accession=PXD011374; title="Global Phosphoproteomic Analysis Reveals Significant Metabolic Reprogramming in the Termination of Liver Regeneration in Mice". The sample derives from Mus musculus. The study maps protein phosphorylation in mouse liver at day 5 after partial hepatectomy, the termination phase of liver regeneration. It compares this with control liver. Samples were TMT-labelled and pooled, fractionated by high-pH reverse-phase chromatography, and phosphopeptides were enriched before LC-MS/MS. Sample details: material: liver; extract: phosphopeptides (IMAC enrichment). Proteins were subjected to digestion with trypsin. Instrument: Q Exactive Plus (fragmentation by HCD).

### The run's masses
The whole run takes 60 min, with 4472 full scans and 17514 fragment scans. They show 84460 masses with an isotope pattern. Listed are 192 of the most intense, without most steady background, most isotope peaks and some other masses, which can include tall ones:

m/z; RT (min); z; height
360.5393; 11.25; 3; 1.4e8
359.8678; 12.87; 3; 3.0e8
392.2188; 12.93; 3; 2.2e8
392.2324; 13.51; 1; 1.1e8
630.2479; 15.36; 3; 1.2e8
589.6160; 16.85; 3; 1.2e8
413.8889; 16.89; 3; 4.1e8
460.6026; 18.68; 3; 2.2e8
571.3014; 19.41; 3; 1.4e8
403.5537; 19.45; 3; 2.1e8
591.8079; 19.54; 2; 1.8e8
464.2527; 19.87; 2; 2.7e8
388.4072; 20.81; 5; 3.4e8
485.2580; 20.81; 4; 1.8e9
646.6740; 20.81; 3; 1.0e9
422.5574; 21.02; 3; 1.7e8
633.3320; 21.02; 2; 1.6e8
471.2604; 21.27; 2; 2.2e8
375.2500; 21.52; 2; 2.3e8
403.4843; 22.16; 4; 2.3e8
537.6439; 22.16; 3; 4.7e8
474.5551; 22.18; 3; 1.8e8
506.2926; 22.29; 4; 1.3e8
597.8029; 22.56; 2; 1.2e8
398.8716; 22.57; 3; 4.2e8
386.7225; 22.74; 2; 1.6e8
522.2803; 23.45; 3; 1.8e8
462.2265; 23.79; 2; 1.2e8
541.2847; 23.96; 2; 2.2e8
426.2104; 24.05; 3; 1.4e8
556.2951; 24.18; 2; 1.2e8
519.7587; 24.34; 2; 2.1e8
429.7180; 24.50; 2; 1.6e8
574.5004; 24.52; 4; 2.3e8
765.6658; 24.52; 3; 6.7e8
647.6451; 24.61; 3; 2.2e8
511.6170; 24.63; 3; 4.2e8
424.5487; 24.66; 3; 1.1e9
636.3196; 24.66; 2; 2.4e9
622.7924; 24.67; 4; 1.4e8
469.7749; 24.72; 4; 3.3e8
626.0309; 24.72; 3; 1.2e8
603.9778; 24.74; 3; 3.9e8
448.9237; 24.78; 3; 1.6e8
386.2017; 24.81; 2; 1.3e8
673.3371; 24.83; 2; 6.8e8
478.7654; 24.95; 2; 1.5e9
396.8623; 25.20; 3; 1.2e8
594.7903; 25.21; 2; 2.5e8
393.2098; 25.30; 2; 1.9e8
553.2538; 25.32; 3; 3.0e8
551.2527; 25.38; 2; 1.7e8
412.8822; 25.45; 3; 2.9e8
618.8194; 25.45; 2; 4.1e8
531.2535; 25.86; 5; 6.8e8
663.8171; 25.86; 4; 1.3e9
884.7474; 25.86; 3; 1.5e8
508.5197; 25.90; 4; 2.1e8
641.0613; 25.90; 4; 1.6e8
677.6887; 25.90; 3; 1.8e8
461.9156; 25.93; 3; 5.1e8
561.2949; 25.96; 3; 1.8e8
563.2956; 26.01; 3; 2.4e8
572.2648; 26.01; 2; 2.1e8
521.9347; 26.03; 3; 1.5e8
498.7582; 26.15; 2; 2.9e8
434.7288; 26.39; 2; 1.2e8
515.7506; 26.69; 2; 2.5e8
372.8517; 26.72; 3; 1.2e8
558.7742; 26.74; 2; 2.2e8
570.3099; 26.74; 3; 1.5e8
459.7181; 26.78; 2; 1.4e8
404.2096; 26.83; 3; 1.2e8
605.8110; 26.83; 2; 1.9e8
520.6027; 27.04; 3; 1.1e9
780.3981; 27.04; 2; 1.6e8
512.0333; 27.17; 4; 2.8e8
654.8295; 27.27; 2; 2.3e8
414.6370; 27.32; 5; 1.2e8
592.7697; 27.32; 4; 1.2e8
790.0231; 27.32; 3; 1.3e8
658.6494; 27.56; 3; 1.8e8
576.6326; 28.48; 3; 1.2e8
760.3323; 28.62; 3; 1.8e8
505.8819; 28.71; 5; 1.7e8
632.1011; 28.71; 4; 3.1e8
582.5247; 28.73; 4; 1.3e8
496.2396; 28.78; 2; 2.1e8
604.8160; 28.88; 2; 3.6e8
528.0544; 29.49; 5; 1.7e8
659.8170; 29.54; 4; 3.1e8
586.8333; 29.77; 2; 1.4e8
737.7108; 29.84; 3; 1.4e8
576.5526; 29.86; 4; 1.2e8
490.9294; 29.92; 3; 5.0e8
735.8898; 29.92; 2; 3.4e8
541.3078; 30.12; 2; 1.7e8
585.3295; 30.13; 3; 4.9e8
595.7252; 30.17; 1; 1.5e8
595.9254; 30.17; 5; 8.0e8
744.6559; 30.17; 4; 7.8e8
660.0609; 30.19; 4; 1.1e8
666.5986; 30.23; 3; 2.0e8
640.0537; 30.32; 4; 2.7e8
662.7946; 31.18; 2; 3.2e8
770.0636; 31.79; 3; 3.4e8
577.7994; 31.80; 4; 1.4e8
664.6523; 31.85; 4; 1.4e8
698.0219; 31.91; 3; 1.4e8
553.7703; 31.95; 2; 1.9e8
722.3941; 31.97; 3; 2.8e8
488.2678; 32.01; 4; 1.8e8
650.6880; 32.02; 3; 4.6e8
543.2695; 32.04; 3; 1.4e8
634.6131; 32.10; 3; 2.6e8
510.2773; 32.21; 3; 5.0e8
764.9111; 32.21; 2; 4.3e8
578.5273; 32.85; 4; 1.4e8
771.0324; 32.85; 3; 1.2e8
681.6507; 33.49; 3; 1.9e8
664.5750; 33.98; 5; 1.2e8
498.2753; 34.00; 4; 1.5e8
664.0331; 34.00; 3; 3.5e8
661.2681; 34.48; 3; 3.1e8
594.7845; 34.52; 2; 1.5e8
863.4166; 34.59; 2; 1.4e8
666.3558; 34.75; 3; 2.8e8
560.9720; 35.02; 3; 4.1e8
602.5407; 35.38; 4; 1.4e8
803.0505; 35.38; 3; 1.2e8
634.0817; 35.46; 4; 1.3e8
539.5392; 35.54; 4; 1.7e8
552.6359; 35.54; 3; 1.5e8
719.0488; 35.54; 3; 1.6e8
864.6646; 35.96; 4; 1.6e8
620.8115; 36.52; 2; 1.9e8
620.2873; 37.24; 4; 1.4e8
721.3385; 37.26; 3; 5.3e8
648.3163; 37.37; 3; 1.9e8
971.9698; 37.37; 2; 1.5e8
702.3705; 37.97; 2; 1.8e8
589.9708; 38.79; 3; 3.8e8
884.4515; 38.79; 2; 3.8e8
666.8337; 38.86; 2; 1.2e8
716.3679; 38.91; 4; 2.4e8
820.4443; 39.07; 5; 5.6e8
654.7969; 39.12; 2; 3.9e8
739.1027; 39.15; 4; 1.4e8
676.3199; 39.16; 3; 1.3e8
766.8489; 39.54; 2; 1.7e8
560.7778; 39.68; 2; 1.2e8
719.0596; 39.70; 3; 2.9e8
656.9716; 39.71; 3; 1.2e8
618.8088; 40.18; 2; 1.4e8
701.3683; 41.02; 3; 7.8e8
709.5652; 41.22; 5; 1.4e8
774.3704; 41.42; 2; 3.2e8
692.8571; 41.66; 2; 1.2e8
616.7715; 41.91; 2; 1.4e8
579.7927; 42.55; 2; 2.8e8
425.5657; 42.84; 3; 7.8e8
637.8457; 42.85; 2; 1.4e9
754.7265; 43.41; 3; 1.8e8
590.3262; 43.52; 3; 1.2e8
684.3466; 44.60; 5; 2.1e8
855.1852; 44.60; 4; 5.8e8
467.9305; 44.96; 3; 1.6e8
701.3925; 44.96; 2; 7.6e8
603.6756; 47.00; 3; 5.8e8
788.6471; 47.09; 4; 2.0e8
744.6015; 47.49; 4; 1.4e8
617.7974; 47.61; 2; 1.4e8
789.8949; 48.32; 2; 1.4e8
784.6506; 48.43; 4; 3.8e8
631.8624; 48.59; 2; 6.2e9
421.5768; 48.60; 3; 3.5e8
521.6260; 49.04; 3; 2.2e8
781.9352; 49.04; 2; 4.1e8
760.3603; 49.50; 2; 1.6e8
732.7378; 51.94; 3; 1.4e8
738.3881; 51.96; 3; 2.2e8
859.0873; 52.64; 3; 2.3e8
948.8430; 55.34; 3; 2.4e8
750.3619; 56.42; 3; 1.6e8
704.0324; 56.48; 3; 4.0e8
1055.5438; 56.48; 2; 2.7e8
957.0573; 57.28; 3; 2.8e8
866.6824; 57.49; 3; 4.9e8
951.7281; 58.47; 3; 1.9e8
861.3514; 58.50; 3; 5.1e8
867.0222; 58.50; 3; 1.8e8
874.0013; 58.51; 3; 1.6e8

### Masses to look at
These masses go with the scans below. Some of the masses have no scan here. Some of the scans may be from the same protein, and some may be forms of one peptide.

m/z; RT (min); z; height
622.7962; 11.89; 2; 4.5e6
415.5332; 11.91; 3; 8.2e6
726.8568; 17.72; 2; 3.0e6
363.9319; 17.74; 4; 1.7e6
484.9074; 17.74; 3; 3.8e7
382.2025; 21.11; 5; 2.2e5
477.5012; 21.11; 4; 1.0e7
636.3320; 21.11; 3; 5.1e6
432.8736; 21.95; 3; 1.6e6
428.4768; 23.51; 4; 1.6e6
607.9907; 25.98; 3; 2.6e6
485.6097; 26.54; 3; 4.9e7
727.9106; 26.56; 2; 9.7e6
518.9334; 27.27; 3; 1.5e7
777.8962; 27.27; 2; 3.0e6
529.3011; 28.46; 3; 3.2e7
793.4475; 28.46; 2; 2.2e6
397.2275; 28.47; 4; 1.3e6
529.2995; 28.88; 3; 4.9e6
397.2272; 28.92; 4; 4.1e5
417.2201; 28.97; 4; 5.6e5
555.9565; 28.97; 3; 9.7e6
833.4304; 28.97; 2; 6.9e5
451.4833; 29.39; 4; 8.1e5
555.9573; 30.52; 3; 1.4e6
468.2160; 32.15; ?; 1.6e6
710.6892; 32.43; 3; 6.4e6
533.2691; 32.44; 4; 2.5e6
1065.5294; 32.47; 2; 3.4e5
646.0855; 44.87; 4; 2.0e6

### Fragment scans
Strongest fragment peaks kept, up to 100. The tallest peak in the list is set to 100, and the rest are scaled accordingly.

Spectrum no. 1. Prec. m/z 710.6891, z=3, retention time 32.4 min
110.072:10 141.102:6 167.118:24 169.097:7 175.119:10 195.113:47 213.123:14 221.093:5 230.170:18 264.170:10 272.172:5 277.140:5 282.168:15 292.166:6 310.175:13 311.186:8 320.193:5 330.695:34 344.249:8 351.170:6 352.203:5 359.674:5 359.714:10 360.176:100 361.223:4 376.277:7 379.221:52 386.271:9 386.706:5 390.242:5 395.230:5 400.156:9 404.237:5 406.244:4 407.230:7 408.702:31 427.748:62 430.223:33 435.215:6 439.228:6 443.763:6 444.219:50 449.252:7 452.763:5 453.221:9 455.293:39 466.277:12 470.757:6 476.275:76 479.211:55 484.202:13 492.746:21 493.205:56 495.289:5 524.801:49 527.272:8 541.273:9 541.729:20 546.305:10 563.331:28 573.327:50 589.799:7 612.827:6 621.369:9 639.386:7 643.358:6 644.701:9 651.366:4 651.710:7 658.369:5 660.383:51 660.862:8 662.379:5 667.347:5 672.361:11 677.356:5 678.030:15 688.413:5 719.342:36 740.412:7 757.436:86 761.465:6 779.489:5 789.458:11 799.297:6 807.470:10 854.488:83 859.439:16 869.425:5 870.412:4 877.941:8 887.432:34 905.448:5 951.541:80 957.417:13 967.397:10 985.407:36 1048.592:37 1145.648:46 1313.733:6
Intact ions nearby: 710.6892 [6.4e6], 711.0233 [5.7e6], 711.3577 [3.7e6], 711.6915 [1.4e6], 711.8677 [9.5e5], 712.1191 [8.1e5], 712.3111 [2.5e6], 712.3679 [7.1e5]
Explained peaks: 175.119 (y1), 272.172 (y2), 466.277 (y4), 563.331 (y5), 282.168 (y5^2), 660.383 (y6), 330.695 (y6^2), 757.436 (y7), 379.221 (y7^2), 854.488 (y8), 427.748 (y8^2), 951.541 (y9), 476.275 (y9^2), 1048.592 (y10), 524.801 (y10^2), 1145.648 (y11), 573.327 (y11^2), 1313.733 (y13), 386.271 (b1), 277.140 (b2^2), 985.407 (b6), 493.205 (b6^2), 449.252 (y4-17), 546.305 (y5-17), 643.358 (y6-17), 740.412 (y7-17), 455.293 (b2-98), 719.342 (b4-98), 360.176 (b4-98^2), 400.156 (b4-18^2), 408.702 (b5-98^2), 887.432 (b6-98), 967.397 (b6-18), 444.219 (b6-98^2), 484.202 (b6-18^2), 492.746 (b7-98^2), 541.273 (b8-98^2), 589.799 (b9-98^2), 957.417 (a6), 678.030 (prec-98^3), 141.102 (internal PA-28), 167.118 (internal PP-28), 169.097 (internal PA), 195.113 (internal PP), 292.166 (internal PPP), 230.170 (whole tag)
Sequence: [TMT6plex]-RS[Phospho]PS[Phospho]PAPPPPPPPPPPR (confidence 99%)
Source protein: Serine/arginine repetitive matrix protein 1 (Srrm1, Q52KI8)

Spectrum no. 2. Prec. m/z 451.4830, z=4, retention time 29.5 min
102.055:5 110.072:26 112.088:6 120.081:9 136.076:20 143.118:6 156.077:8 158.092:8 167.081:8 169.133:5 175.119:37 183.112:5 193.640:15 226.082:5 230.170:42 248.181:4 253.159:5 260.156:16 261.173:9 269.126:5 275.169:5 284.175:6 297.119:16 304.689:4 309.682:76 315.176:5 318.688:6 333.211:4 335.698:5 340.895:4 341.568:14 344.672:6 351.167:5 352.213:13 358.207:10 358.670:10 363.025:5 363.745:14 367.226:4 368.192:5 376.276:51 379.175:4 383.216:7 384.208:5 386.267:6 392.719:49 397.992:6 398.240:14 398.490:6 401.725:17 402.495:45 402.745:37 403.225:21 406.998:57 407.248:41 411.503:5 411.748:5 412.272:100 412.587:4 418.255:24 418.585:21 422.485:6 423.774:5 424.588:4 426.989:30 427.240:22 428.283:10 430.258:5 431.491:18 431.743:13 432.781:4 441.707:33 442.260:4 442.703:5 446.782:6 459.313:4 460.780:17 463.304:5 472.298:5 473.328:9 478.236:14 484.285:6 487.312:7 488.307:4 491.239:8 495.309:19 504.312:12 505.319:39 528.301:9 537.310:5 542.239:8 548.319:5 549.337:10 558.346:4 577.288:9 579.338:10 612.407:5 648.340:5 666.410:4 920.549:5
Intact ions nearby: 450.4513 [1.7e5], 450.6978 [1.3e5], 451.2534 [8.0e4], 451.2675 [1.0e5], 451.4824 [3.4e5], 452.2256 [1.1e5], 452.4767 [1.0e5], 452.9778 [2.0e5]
Explained peaks: 175.119 (y1), 363.745 (y4^2), 412.272 (y5^2), 386.267 (b1), 193.640 (b1^2), 549.337 (b2), 275.169 (b2^2), 358.670 (b3^2), 158.092 (y1-17), 612.407 (y3-17), 446.782 (y6-98^2), 495.309 (y7-98^2), 309.682 (b3-98^2), 358.207 (b4-98^2), 441.707 (b5-98^2), 426.989 (prec-98^4), 112.088 (imm R-17), 136.076 (imm Y), 230.170 (whole tag), 427.240 (prec-98^4 isotope)
Sequence: [TMT6plex]-RYS[Phospho]PS[Phospho]PPPK[TMT6plex]R (confidence 99%)
Source protein: Serine/arginine repetitive matrix protein 1 (Srrm1, Q52KI8)

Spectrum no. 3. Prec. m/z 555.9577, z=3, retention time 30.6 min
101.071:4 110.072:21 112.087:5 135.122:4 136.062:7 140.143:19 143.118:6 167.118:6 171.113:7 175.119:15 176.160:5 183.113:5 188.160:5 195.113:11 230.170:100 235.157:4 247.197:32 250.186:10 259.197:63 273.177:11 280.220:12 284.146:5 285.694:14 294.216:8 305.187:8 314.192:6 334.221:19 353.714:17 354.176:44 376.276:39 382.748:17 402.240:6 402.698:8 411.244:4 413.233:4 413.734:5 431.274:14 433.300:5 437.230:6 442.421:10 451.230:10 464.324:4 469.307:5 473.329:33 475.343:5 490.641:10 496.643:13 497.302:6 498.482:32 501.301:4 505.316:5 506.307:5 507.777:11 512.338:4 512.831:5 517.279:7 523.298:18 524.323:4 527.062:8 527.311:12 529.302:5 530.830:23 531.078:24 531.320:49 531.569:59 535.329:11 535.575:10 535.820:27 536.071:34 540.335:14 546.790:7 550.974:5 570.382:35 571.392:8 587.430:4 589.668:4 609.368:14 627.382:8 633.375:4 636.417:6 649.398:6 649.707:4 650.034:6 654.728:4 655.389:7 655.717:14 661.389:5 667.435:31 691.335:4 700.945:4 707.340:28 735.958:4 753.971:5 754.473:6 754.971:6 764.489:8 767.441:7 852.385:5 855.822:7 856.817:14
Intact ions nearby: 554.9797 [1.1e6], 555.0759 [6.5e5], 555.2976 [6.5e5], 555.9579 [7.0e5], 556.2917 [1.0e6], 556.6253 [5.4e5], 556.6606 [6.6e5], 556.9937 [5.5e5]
Explained peaks: 376.276 (y1), 473.329 (y2), 570.382 (y3), 285.694 (y3^2), 667.435 (y4), 334.221 (y4^2), 764.489 (y5), 382.748 (y5^2), 431.274 (y6^2), 284.146 (b2^2), 501.301 (y8-98^2), 469.307 (b2-98), 235.157 (b2-98^2), 707.340 (b4-98), 354.176 (b4-98^2), 451.230 (b6-98^2), 523.298 (prec-98^3), 112.087 (imm R-17), 230.170 (whole tag)
Sequence: [TMT6plex]-RT[Phospho]AS[Phospho]PPPPPK[TMT6plex] (confidence 99%)
Source protein: Serine/arginine repetitive matrix protein 1 (Srrm1, Q52KI8)

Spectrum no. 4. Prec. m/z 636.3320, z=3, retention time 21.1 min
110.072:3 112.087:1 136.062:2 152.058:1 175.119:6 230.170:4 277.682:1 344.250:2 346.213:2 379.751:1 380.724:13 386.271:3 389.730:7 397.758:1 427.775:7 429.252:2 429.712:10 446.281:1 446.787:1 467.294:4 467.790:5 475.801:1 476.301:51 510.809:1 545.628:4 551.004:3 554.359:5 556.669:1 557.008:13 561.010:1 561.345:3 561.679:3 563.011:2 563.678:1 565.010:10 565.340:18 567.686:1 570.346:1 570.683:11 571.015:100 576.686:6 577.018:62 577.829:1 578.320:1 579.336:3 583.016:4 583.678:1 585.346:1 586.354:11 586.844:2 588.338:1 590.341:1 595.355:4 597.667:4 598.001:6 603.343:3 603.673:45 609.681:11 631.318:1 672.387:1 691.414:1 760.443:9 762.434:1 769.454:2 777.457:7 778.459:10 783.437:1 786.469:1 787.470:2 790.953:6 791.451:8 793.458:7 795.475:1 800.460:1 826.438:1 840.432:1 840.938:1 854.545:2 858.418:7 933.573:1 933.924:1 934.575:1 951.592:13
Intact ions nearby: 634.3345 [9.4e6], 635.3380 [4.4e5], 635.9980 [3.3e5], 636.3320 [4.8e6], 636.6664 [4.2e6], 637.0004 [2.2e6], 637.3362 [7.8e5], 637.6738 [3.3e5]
Explained peaks: 175.119 (y1), 854.545 (y5), 427.775 (y5^2), 951.592 (y6), 476.301 (y6^2), 386.271 (b1), 934.575 (y6-17), 467.790 (y6-17^2), 510.809 (y7-98^2), 579.336 (y8-98^2), 554.359 (b3-98), 277.682 (b3-98^2), 691.414 (b4-98), 346.213 (b4-98^2), 858.418 (b5-98), 429.712 (b5-98^2), 603.673 (prec-98^3), 110.072 (imm H), 112.087 (imm R-17), 230.170 (whole tag)
Sequence: [TMT6plex]-RVS[Phospho]HS[Phospho]PPPK[TMT6plex]QR (confidence 99%)
Source protein: Serine/arginine repetitive matrix protein 1 (Srrm1, Q52KI8)

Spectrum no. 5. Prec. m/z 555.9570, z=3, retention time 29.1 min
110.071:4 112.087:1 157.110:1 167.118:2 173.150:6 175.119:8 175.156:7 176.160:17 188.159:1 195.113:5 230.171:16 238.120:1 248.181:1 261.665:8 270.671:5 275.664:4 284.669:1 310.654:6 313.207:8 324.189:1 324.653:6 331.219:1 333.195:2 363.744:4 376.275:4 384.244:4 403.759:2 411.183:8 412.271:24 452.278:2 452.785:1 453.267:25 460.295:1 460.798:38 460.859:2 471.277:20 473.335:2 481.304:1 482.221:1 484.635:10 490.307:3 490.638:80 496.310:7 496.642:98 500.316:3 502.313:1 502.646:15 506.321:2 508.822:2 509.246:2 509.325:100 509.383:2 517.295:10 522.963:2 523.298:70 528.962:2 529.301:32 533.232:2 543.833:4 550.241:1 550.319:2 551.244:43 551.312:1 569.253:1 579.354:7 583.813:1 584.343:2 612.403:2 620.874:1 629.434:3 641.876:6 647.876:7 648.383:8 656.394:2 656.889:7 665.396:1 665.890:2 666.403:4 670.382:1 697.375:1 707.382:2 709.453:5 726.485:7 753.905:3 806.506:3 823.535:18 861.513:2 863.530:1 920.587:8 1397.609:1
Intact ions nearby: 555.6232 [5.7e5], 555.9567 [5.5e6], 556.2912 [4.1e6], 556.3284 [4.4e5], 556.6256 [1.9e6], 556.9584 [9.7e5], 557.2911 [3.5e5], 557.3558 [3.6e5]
Explained peaks: 175.119 (y1), 629.434 (y3), 726.485 (y4), 363.744 (y4^2), 823.535 (y5), 412.271 (y5^2), 920.587 (y6), 460.798 (y6^2), 509.325 (y7^2), 411.183 (b1), 482.221 (b2), 157.110 (y1-18), 612.403 (y3-17), 709.453 (y4-17), 806.506 (y5-17), 403.759 (y5-17^2), 543.833 (y8-98^2), 583.813 (y8-18^2), 579.354 (y9-98^2), 384.244 (b2-98), 551.244 (b3-98), 523.298 (prec-98^3), 167.118 (internal PP-28), 195.113 (internal PP), 112.087 (imm R-17), 230.171 (whole tag)
Sequence: [TMT6plex]-T[Phospho]AS[Phospho]PPPPPK[TMT6plex]R (confidence 99%)
Source protein: Serine/arginine repetitive matrix protein 1 (Srrm1, Q52KI8)

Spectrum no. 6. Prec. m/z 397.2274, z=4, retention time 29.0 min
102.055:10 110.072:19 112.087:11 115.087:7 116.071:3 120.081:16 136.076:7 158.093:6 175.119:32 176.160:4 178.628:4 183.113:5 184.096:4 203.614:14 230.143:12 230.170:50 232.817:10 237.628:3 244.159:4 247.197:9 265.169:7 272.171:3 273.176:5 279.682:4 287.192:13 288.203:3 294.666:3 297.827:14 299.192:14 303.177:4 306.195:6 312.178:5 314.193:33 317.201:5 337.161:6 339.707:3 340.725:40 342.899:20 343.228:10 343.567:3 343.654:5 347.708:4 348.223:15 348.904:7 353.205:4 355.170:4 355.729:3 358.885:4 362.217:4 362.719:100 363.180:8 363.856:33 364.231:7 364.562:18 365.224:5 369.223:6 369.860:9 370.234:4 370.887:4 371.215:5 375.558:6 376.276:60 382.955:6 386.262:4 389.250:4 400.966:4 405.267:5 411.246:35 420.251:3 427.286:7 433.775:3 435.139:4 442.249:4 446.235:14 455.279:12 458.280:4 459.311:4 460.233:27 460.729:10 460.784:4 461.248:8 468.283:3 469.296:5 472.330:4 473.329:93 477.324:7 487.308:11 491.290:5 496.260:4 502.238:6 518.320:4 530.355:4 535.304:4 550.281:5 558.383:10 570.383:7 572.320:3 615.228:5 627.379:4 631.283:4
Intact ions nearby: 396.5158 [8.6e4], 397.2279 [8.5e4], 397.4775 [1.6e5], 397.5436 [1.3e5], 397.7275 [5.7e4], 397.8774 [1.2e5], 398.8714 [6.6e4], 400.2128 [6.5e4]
Relative to scan 3, this peptide measures about 79.97 Da lighter. Recurring here: that scan's y1, y2 and y3. Moved by the same mass, divided by the ion's charge: that scan's b2^2 to 244.159.
Explained peaks: 376.276 (y1), 473.329 (y2), 570.383 (y3), 244.159 (b2^2), 279.682 (b3^2), 363.180 (b4^2), 460.233 (b6^2), 627.379 (b4-98), 314.193 (b4-98^2), 362.719 (b5-98^2), 411.246 (b6-98^2), 530.355 (a3), 112.087 (imm R-17), 230.170 (whole tag)
Sequence: [TMT6plex]-RTAS[Phospho]PPPPPK[TMT6plex] (confidence 98%)
Source protein: Serine/arginine repetitive matrix protein 1 (Srrm1, Q52KI8)

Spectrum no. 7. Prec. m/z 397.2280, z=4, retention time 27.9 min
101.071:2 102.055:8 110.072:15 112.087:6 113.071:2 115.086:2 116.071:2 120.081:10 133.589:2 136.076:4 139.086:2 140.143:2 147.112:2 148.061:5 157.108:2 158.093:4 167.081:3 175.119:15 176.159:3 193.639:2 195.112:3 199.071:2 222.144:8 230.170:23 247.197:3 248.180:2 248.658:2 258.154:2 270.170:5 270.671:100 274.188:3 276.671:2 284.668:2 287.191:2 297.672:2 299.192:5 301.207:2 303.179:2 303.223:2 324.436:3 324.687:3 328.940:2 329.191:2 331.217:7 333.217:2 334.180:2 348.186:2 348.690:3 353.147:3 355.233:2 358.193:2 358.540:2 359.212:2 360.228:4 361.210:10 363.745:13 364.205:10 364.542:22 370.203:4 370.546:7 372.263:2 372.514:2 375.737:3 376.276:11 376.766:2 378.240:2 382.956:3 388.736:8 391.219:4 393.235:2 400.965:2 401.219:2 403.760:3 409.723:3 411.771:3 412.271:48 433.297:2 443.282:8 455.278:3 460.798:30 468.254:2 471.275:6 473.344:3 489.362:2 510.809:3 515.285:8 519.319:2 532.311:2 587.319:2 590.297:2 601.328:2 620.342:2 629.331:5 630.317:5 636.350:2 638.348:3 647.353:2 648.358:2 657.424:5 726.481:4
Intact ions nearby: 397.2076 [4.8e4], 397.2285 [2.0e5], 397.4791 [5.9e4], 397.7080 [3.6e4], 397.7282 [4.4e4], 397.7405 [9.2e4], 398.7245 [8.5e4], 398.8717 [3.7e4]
Relative to scan 5, this peptide measures about 79.97 Da lighter. The peaks in common include scan 5's y1, y4, y4^2, y5^2 and y6^2. Moved by the same mass: scan 5's b1 to 331.217.
Explained peaks: 175.119 (y1), 726.481 (y4), 363.745 (y4^2), 412.271 (y5^2), 460.798 (y6^2), 331.217 (b1), 157.108 (y1-18), 158.093 (y1-17), 355.233 (y4-17^2), 403.760 (y5-17^2), 471.275 (b3-98), 303.223 (a1), 112.087 (imm R-17), 230.170 (whole tag)
Sequence: [TMT6plex]-TAS[Phospho]PPPPPK[TMT6plex]R (confidence 99%)
Source protein: Serine/arginine repetitive matrix protein 1 (Srrm1, Q52KI8)

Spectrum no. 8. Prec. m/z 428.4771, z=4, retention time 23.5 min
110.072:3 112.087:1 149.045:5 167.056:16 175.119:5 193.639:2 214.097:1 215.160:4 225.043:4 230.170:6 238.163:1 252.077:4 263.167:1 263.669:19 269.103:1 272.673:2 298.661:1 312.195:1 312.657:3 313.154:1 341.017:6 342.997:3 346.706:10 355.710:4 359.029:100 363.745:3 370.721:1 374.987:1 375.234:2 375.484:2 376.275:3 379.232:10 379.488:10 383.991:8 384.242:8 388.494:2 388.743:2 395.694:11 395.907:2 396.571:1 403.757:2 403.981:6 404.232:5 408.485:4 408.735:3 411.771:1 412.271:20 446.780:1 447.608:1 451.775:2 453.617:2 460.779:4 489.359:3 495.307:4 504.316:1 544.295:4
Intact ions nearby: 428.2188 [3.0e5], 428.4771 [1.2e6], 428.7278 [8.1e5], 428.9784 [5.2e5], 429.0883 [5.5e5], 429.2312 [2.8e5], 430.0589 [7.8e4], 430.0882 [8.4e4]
Explained peaks: 175.119 (y1), 363.745 (y4^2), 412.271 (y5^2), 544.295 (y7^2), 193.639 (b1^2), 312.657 (b3^2), 403.757 (y5-17^2), 446.780 (y6-98^2), 495.307 (y7-98^2), 263.669 (b3-98^2), 312.195 (b4-98^2), 395.694 (b5-98^2), 403.981 (prec-98^4), 112.087 (imm R-17), 230.170 (whole tag), 404.232 (prec-98^4 isotope)
Sequence: [TMT6plex]-RAS[Phospho]PS[Phospho]PPPK[TMT6plex]R (confidence 99%)
Source protein: Serine/arginine repetitive matrix protein 1 (Srrm1, Q52KI8)

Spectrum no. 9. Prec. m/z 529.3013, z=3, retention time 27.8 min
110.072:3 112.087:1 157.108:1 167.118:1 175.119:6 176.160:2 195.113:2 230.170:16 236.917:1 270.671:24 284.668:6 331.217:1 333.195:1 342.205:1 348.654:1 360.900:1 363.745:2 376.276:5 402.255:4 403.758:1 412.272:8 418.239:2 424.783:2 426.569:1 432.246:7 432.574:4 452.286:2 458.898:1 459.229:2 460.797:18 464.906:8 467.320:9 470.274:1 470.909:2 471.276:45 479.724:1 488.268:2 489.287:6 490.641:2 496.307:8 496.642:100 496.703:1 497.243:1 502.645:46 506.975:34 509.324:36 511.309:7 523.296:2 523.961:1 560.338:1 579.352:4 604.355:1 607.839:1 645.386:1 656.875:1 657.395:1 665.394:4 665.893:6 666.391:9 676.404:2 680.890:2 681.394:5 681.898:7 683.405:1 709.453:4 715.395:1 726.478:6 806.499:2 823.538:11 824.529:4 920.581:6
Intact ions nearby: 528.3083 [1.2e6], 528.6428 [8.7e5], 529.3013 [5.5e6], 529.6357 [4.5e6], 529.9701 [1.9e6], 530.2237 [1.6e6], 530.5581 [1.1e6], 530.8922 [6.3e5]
Same neutral mass as scan 7, at another charge and at about the same time. The peaks in common include that scan's b1, y1, y4, y4^2, y5^2 and y6^2.
Explained peaks: 175.119 (y1), 726.478 (y4), 363.745 (y4^2), 823.538 (y5), 412.272 (y5^2), 920.581 (y6), 460.797 (y6^2), 509.324 (y7^2), 331.217 (b1), 402.255 (b2), 157.108 (y1-18), 709.453 (y4-17), 403.758 (y5-17^2), 452.286 (y6-17^2), 579.352 (y9-98^2), 471.276 (b3-98), 496.642 (prec-98^3), 523.296 (prec-18^3), 167.118 (internal PP-28), 195.113 (internal PP), 112.087 (imm R-17), 230.170 (whole tag)
Sequence: [TMT6plex]-TAS[Phospho]PPPPPK[TMT6plex]R (confidence 99%)
Source protein: Serine/arginine repetitive matrix protein 1 (Srrm1, Q52KI8)

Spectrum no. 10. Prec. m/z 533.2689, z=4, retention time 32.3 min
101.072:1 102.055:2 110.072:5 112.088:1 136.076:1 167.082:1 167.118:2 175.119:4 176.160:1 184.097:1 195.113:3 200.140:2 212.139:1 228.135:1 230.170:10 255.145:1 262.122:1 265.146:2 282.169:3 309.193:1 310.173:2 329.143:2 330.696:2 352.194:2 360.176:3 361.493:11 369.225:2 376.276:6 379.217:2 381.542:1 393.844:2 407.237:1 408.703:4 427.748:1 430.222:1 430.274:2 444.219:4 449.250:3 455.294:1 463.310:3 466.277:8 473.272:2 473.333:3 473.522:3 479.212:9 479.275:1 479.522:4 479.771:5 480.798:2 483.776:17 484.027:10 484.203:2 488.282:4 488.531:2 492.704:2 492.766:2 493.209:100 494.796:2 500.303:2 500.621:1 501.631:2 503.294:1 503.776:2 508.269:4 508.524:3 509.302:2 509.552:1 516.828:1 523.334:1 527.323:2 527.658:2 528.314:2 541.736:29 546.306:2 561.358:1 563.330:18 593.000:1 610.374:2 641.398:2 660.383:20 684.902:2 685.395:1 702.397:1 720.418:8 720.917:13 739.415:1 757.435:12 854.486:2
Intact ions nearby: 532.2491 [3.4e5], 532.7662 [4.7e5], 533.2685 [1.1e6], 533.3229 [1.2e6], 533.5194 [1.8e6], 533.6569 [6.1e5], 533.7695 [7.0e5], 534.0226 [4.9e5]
Same neutral mass as scan 1, at another charge and at about the same time. Recurring here: that scan's y5, y5^2, y6, y6^2, y7, y7^2, y8 and y8^2.
Explained peaks: 175.119 (y1), 369.225 (y3), 466.277 (y4), 563.330 (y5), 282.169 (y5^2), 660.383 (y6), 330.696 (y6^2), 757.435 (y7), 379.217 (y7^2), 854.486 (y8), 427.748 (y8^2), 493.209 (b6^2), 541.736 (b7^2), 255.145 (y2-17), 352.194 (y3-17), 449.250 (y4-17), 546.306 (y5-17), 455.294 (b2-98), 360.176 (b4-98^2), 408.703 (b5-98^2), 444.219 (b6-98^2), 484.203 (b6-18^2), 167.118 (internal PP-28), 195.113 (internal PP), 112.088 (imm R-17), 230.170 (whole tag)
Sequence: [TMT6plex]-RS[Phospho]PS[Phospho]PAPPPPPPPPPPR (confidence 99%)
Source protein: Serine/arginine repetitive matrix protein 1 (Srrm1, Q52KI8)

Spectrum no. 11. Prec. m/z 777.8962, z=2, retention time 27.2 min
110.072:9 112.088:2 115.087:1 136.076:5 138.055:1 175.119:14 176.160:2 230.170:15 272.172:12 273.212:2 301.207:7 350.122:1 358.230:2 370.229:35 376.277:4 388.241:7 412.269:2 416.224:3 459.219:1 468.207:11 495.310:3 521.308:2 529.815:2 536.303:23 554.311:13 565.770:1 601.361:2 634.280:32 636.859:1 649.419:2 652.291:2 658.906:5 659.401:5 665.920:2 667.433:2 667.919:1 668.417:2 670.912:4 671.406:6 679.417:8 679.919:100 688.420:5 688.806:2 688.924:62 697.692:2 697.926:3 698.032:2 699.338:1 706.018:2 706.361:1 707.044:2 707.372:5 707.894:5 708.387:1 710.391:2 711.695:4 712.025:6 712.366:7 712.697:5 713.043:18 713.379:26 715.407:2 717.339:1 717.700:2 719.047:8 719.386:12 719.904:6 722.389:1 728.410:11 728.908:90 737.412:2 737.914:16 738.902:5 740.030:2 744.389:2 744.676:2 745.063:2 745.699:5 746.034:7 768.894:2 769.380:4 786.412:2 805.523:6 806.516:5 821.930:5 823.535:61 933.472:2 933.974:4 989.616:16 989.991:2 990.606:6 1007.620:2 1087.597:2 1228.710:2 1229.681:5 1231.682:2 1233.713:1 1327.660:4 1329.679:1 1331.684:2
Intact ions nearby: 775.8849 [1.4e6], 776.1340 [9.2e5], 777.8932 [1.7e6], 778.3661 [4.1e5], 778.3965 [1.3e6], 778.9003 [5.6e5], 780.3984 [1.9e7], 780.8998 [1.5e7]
Explained peaks: 175.119 (y1), 823.535 (y5), 412.269 (y5^2), 1087.597 (y7), 301.207 (b1), 468.207 (b2), 806.516 (y5-17), 989.616 (y7-98), 495.310 (y7-98^2), 370.229 (b2-98), 634.280 (b4-98), 273.212 (a1), 728.908 (prec-98^2), 768.894 (prec-18^2), 769.380 (prec-17^2), 649.419 (internal PPPK[TMT6plex]), 112.088 (imm R-17), 230.170 (whole tag)
Sequence: [TMT6plex]-AS[Phospho]PS[Phospho]PPPK[TMT6plex]R (confidence 90%)
Source protein: Serine/arginine repetitive matrix protein 1 (Srrm1, Q52KI8)

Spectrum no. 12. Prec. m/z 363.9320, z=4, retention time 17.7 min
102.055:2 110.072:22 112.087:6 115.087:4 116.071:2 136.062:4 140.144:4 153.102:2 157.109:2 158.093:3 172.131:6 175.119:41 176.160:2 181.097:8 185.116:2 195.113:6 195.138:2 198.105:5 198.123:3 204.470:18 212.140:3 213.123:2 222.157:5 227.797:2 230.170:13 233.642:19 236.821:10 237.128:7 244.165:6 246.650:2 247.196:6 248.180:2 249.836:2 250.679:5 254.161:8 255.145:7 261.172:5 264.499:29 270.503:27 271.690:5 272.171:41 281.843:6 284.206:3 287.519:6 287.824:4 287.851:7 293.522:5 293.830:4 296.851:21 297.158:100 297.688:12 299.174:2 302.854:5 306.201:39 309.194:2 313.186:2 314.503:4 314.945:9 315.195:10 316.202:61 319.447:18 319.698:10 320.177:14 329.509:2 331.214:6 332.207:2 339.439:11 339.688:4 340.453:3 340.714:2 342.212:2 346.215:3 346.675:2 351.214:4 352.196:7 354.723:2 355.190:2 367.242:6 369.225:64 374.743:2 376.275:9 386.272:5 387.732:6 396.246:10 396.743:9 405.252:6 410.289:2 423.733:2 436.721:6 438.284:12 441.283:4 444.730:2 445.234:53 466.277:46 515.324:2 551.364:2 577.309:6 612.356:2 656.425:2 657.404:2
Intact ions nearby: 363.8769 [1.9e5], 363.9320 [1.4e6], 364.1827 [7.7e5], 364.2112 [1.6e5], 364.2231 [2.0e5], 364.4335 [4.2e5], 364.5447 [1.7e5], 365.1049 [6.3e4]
Explained peaks: 175.119 (y1), 272.171 (y2), 369.225 (y3), 185.116 (y3^2), 466.277 (y4), 233.642 (y4^2), 386.272 (b1), 271.690 (b2^2), 355.190 (b3^2), 237.128 (b3^3), 157.109 (y1-18), 158.093 (y1-17), 254.161 (y2-18), 255.145 (y2-17), 351.214 (y3-18), 352.196 (y3-17), 306.201 (b3-98^2), 346.675 (b3-17^2), 354.723 (b4-98^2), 445.234 (b5-98^2), 339.439 (prec-98^4), 112.087 (imm R-17), 230.170 (whole tag), 339.688 (prec-98^4 isotope)
Sequence: [TMT6plex]-RRS[Phospho]PT[Phospho]PPPR (confidence 90%)
Source protein: Serine/arginine repetitive matrix protein 1 (Srrm1, Q52KI8)

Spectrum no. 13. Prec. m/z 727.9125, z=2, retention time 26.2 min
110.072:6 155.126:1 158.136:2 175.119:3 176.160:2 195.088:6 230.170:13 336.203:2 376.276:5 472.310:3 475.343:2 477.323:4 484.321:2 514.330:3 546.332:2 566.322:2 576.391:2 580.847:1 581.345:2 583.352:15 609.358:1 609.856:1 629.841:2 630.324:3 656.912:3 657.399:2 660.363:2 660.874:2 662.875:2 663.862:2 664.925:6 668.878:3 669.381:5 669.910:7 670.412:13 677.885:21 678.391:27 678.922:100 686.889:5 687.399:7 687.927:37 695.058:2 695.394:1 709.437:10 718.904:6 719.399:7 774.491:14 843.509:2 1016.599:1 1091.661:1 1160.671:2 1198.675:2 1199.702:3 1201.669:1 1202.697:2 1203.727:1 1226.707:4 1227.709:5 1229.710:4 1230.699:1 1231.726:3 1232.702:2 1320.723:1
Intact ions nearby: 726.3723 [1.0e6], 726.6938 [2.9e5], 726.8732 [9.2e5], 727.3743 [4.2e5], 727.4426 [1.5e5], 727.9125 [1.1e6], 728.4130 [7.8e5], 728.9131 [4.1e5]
Explained peaks: 376.276 (y1), 477.323 (y2), 576.391 (y3), 774.491 (y5), 514.330 (b2), 843.509 (y6-98), 583.352 (b3-98), 678.922 (prec-98^2), 718.904 (prec-18^2), 719.399 (prec-17^2), 230.170 (whole tag)
Sequence: [TMT6plex]-QRS[Phospho]PTVTK[TMT6plex] (confidence 98%)
Source protein: Serine/arginine repetitive matrix protein 1 (Srrm1, Q52KI8)

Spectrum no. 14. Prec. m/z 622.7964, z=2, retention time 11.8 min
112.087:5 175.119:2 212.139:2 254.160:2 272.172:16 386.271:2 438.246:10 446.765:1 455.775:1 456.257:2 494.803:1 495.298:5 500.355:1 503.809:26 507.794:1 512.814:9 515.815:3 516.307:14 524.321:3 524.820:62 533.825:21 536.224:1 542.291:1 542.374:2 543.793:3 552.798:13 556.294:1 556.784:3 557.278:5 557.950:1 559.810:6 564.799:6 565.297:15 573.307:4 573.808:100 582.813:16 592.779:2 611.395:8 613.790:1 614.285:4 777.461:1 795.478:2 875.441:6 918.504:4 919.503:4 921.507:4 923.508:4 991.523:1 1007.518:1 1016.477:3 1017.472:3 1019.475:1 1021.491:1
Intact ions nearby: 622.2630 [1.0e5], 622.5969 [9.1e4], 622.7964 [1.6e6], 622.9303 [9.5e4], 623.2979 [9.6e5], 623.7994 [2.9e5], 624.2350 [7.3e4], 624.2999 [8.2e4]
Explained peaks: 175.119 (y1), 272.172 (y2), 536.224 (y4), 386.271 (b1), 542.374 (b2), 254.160 (y2-18), 438.246 (y4-98), 611.395 (b3-98), 875.441 (b5-98), 573.808 (prec-98^2), 613.790 (prec-18^2), 614.285 (prec-17^2), 112.087 (imm R-17)
Sequence: [TMT6plex]-RRS[Phospho]PS[Phospho]PR (confidence 99%)
Source protein: Serine/arginine repetitive matrix protein 1 (Srrm1, Q52KI8) (or a close relative)

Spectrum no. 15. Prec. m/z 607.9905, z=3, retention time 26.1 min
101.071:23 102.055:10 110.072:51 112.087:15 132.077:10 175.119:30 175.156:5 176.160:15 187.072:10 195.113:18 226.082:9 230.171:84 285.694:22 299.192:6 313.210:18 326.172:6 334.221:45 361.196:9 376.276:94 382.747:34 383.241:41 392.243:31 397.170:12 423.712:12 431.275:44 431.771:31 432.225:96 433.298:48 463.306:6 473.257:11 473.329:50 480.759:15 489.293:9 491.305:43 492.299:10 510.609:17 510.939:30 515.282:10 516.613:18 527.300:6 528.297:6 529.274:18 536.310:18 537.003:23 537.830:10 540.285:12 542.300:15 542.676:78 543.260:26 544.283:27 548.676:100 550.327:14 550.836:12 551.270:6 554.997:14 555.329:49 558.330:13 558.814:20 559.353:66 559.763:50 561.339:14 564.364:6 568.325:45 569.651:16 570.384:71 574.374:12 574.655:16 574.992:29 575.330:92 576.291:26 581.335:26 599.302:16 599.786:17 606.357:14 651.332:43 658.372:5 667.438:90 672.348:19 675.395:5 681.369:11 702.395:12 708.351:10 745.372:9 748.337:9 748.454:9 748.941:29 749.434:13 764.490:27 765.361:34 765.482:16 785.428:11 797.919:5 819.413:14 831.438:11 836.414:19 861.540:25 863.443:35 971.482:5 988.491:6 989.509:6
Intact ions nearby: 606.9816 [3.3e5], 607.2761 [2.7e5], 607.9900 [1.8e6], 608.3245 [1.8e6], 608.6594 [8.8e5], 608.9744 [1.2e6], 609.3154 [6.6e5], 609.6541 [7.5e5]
Compared with scan 3, the neutral mass is about 156.10 Da heavier. Shared peaks include scan 3's y2, y3, y3^2, y4, y4^2, y5, y5^2 and y6^2.
Explained peaks: 376.276 (y1), 473.329 (y2), 570.384 (y3), 285.694 (y3^2), 667.438 (y4), 334.221 (y4^2), 764.490 (y5), 382.747 (y5^2), 861.540 (y6), 431.275 (y6^2), 313.210 (b3-98^2), 863.443 (b5-98), 432.225 (b5-98^2), 529.274 (b7-98^2), 575.330 (prec-98^3), 112.087 (imm R-17), 230.171 (whole tag)
Sequence: [TMT6plex]-RRT[Phospho]AS[Phospho]PPPPPK[TMT6plex] (confidence 99%)
Source protein: Serine/arginine repetitive matrix protein 1 (Srrm1, Q52KI8)

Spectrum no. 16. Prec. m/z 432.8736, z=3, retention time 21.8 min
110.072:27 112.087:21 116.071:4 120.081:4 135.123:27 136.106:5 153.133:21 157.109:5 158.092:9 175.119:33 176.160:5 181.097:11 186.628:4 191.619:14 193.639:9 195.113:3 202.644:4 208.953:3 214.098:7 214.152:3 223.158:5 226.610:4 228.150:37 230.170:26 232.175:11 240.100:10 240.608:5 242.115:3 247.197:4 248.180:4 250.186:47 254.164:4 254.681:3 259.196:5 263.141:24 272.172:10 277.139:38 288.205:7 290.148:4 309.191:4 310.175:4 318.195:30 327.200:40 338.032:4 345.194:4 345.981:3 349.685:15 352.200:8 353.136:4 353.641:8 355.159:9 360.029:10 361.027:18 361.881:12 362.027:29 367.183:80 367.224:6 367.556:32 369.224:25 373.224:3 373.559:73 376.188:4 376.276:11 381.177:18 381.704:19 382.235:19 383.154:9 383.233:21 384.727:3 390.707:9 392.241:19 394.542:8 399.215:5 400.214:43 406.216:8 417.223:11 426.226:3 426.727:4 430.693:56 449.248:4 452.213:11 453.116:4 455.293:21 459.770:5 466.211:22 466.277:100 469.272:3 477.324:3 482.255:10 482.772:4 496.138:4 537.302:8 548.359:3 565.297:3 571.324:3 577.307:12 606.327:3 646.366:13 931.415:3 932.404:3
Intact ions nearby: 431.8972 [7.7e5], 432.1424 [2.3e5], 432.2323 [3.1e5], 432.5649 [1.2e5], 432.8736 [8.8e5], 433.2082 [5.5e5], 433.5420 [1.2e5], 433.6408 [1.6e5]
Against scan 12, the neutral mass is about 156.10 Da lighter. Recurring here: scan 12's y1, y2, y3 and y4. Shifted by that mass, divided by the ion's charge: scan 12's b2^2 to 193.639 (b1^2 here), b3^2 to 277.139 (b2^2 here).
Explained peaks: 175.119 (y1), 272.172 (y2), 369.224 (y3), 466.277 (y4), 193.639 (b1^2), 277.139 (b2^2), 157.109 (y1-18), 158.092 (y1-17), 352.200 (y3-17), 449.248 (y4-17), 646.366 (y6-98), 455.293 (b2-98), 228.150 (b2-98^2), 367.183 (b4-98^2), 400.214 (prec-98^3), 112.087 (imm R-17), 230.170 (whole tag)
Sequence: [TMT6plex]-RS[Phospho]PT[Phospho]PPPR (confidence 99%)
Source protein: Serine/arginine repetitive matrix protein 1 (Srrm1, Q52KI8)

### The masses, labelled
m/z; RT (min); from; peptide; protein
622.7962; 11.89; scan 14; [TMT6plex]-RRS[Phospho]PS[Phospho]PR; Srrm1 (or a close relative)
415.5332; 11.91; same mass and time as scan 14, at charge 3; [TMT6plex]-RRS[Phospho]PS[Phospho]PR; Srrm1 (or a close relative)
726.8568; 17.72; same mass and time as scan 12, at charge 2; [TMT6plex]-RRS[Phospho]PT[Phospho]PPPR; Srrm1
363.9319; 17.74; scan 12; [TMT6plex]-RRS[Phospho]PT[Phospho]PPPR; Srrm1
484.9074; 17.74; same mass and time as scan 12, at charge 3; [TMT6plex]-RRS[Phospho]PT[Phospho]PPPR; Srrm1
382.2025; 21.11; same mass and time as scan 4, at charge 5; [TMT6plex]-RVS[Phospho]HS[Phospho]PPPK[TMT6plex]QR; Srrm1
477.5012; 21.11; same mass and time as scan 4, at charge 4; [TMT6plex]-RVS[Phospho]HS[Phospho]PPPK[TMT6plex]QR; Srrm1
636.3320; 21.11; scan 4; [TMT6plex]-RVS[Phospho]HS[Phospho]PPPK[TMT6plex]QR; Srrm1
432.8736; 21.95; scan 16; [TMT6plex]-RS[Phospho]PT[Phospho]PPPR; Srrm1
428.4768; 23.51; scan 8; [TMT6plex]-RAS[Phospho]PS[Phospho]PPPK[TMT6plex]R; Srrm1
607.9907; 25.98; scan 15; [TMT6plex]-RRT[Phospho]AS[Phospho]PPPPPK[TMT6plex]; Srrm1
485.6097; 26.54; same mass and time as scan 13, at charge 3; [TMT6plex]-QRS[Phospho]PTVTK[TMT6plex]; Srrm1
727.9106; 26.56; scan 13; [TMT6plex]-QRS[Phospho]PTVTK[TMT6plex]; Srrm1
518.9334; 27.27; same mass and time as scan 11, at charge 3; [TMT6plex]-AS[Phospho]PS[Phospho]PPPK[TMT6plex]R; Srrm1
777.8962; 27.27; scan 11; [TMT6plex]-AS[Phospho]PS[Phospho]PPPK[TMT6plex]R; Srrm1
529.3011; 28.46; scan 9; [TMT6plex]-TAS[Phospho]PPPPPK[TMT6plex]R; Srrm1
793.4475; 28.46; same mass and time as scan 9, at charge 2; [TMT6plex]-TAS[Phospho]PPPPPK[TMT6plex]R; Srrm1
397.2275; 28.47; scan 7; [TMT6plex]-TAS[Phospho]PPPPPK[TMT6plex]R; Srrm1
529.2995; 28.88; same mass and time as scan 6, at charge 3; [TMT6plex]-RTAS[Phospho]PPPPPK[TMT6plex]; Srrm1
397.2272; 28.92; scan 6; [TMT6plex]-RTAS[Phospho]PPPPPK[TMT6plex]; Srrm1
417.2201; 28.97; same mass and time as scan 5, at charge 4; [TMT6plex]-T[Phospho]AS[Phospho]PPPPPK[TMT6plex]R; Srrm1
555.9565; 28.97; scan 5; [TMT6plex]-T[Phospho]AS[Phospho]PPPPPK[TMT6plex]R; Srrm1
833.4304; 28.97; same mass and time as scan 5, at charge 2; [TMT6plex]-T[Phospho]AS[Phospho]PPPPPK[TMT6plex]R; Srrm1
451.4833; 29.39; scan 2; [TMT6plex]-RYS[Phospho]PS[Phospho]PPPK[TMT6plex]R; Srrm1
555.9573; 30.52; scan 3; [TMT6plex]-RT[Phospho]AS[Phospho]PPPPPK[TMT6plex]; Srrm1
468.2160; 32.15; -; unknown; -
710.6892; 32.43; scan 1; [TMT6plex]-RS[Phospho]PS[Phospho]PAPPPPPPPPPPR; Srrm1
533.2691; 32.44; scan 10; [TMT6plex]-RS[Phospho]PS[Phospho]PAPPPPPPPPPPR; Srrm1
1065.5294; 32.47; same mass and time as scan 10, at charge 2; [TMT6plex]-RS[Phospho]PS[Phospho]PAPPPPPPPPPPR; Srrm1
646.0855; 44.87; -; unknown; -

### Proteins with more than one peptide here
- Scans 1, 2, 3, 4, 5, 6, 7, 8, 9, 10, 11, 12, 13, 14, 15 and 16: 12 peptides of Serine/arginine repetitive matrix protein 1 (Srrm1, Q52KI8). These scans cover residues 571-587, 589-597, 607-613 and 622-669 of its 946 residues. 1 of the peptides could also come from a close relative.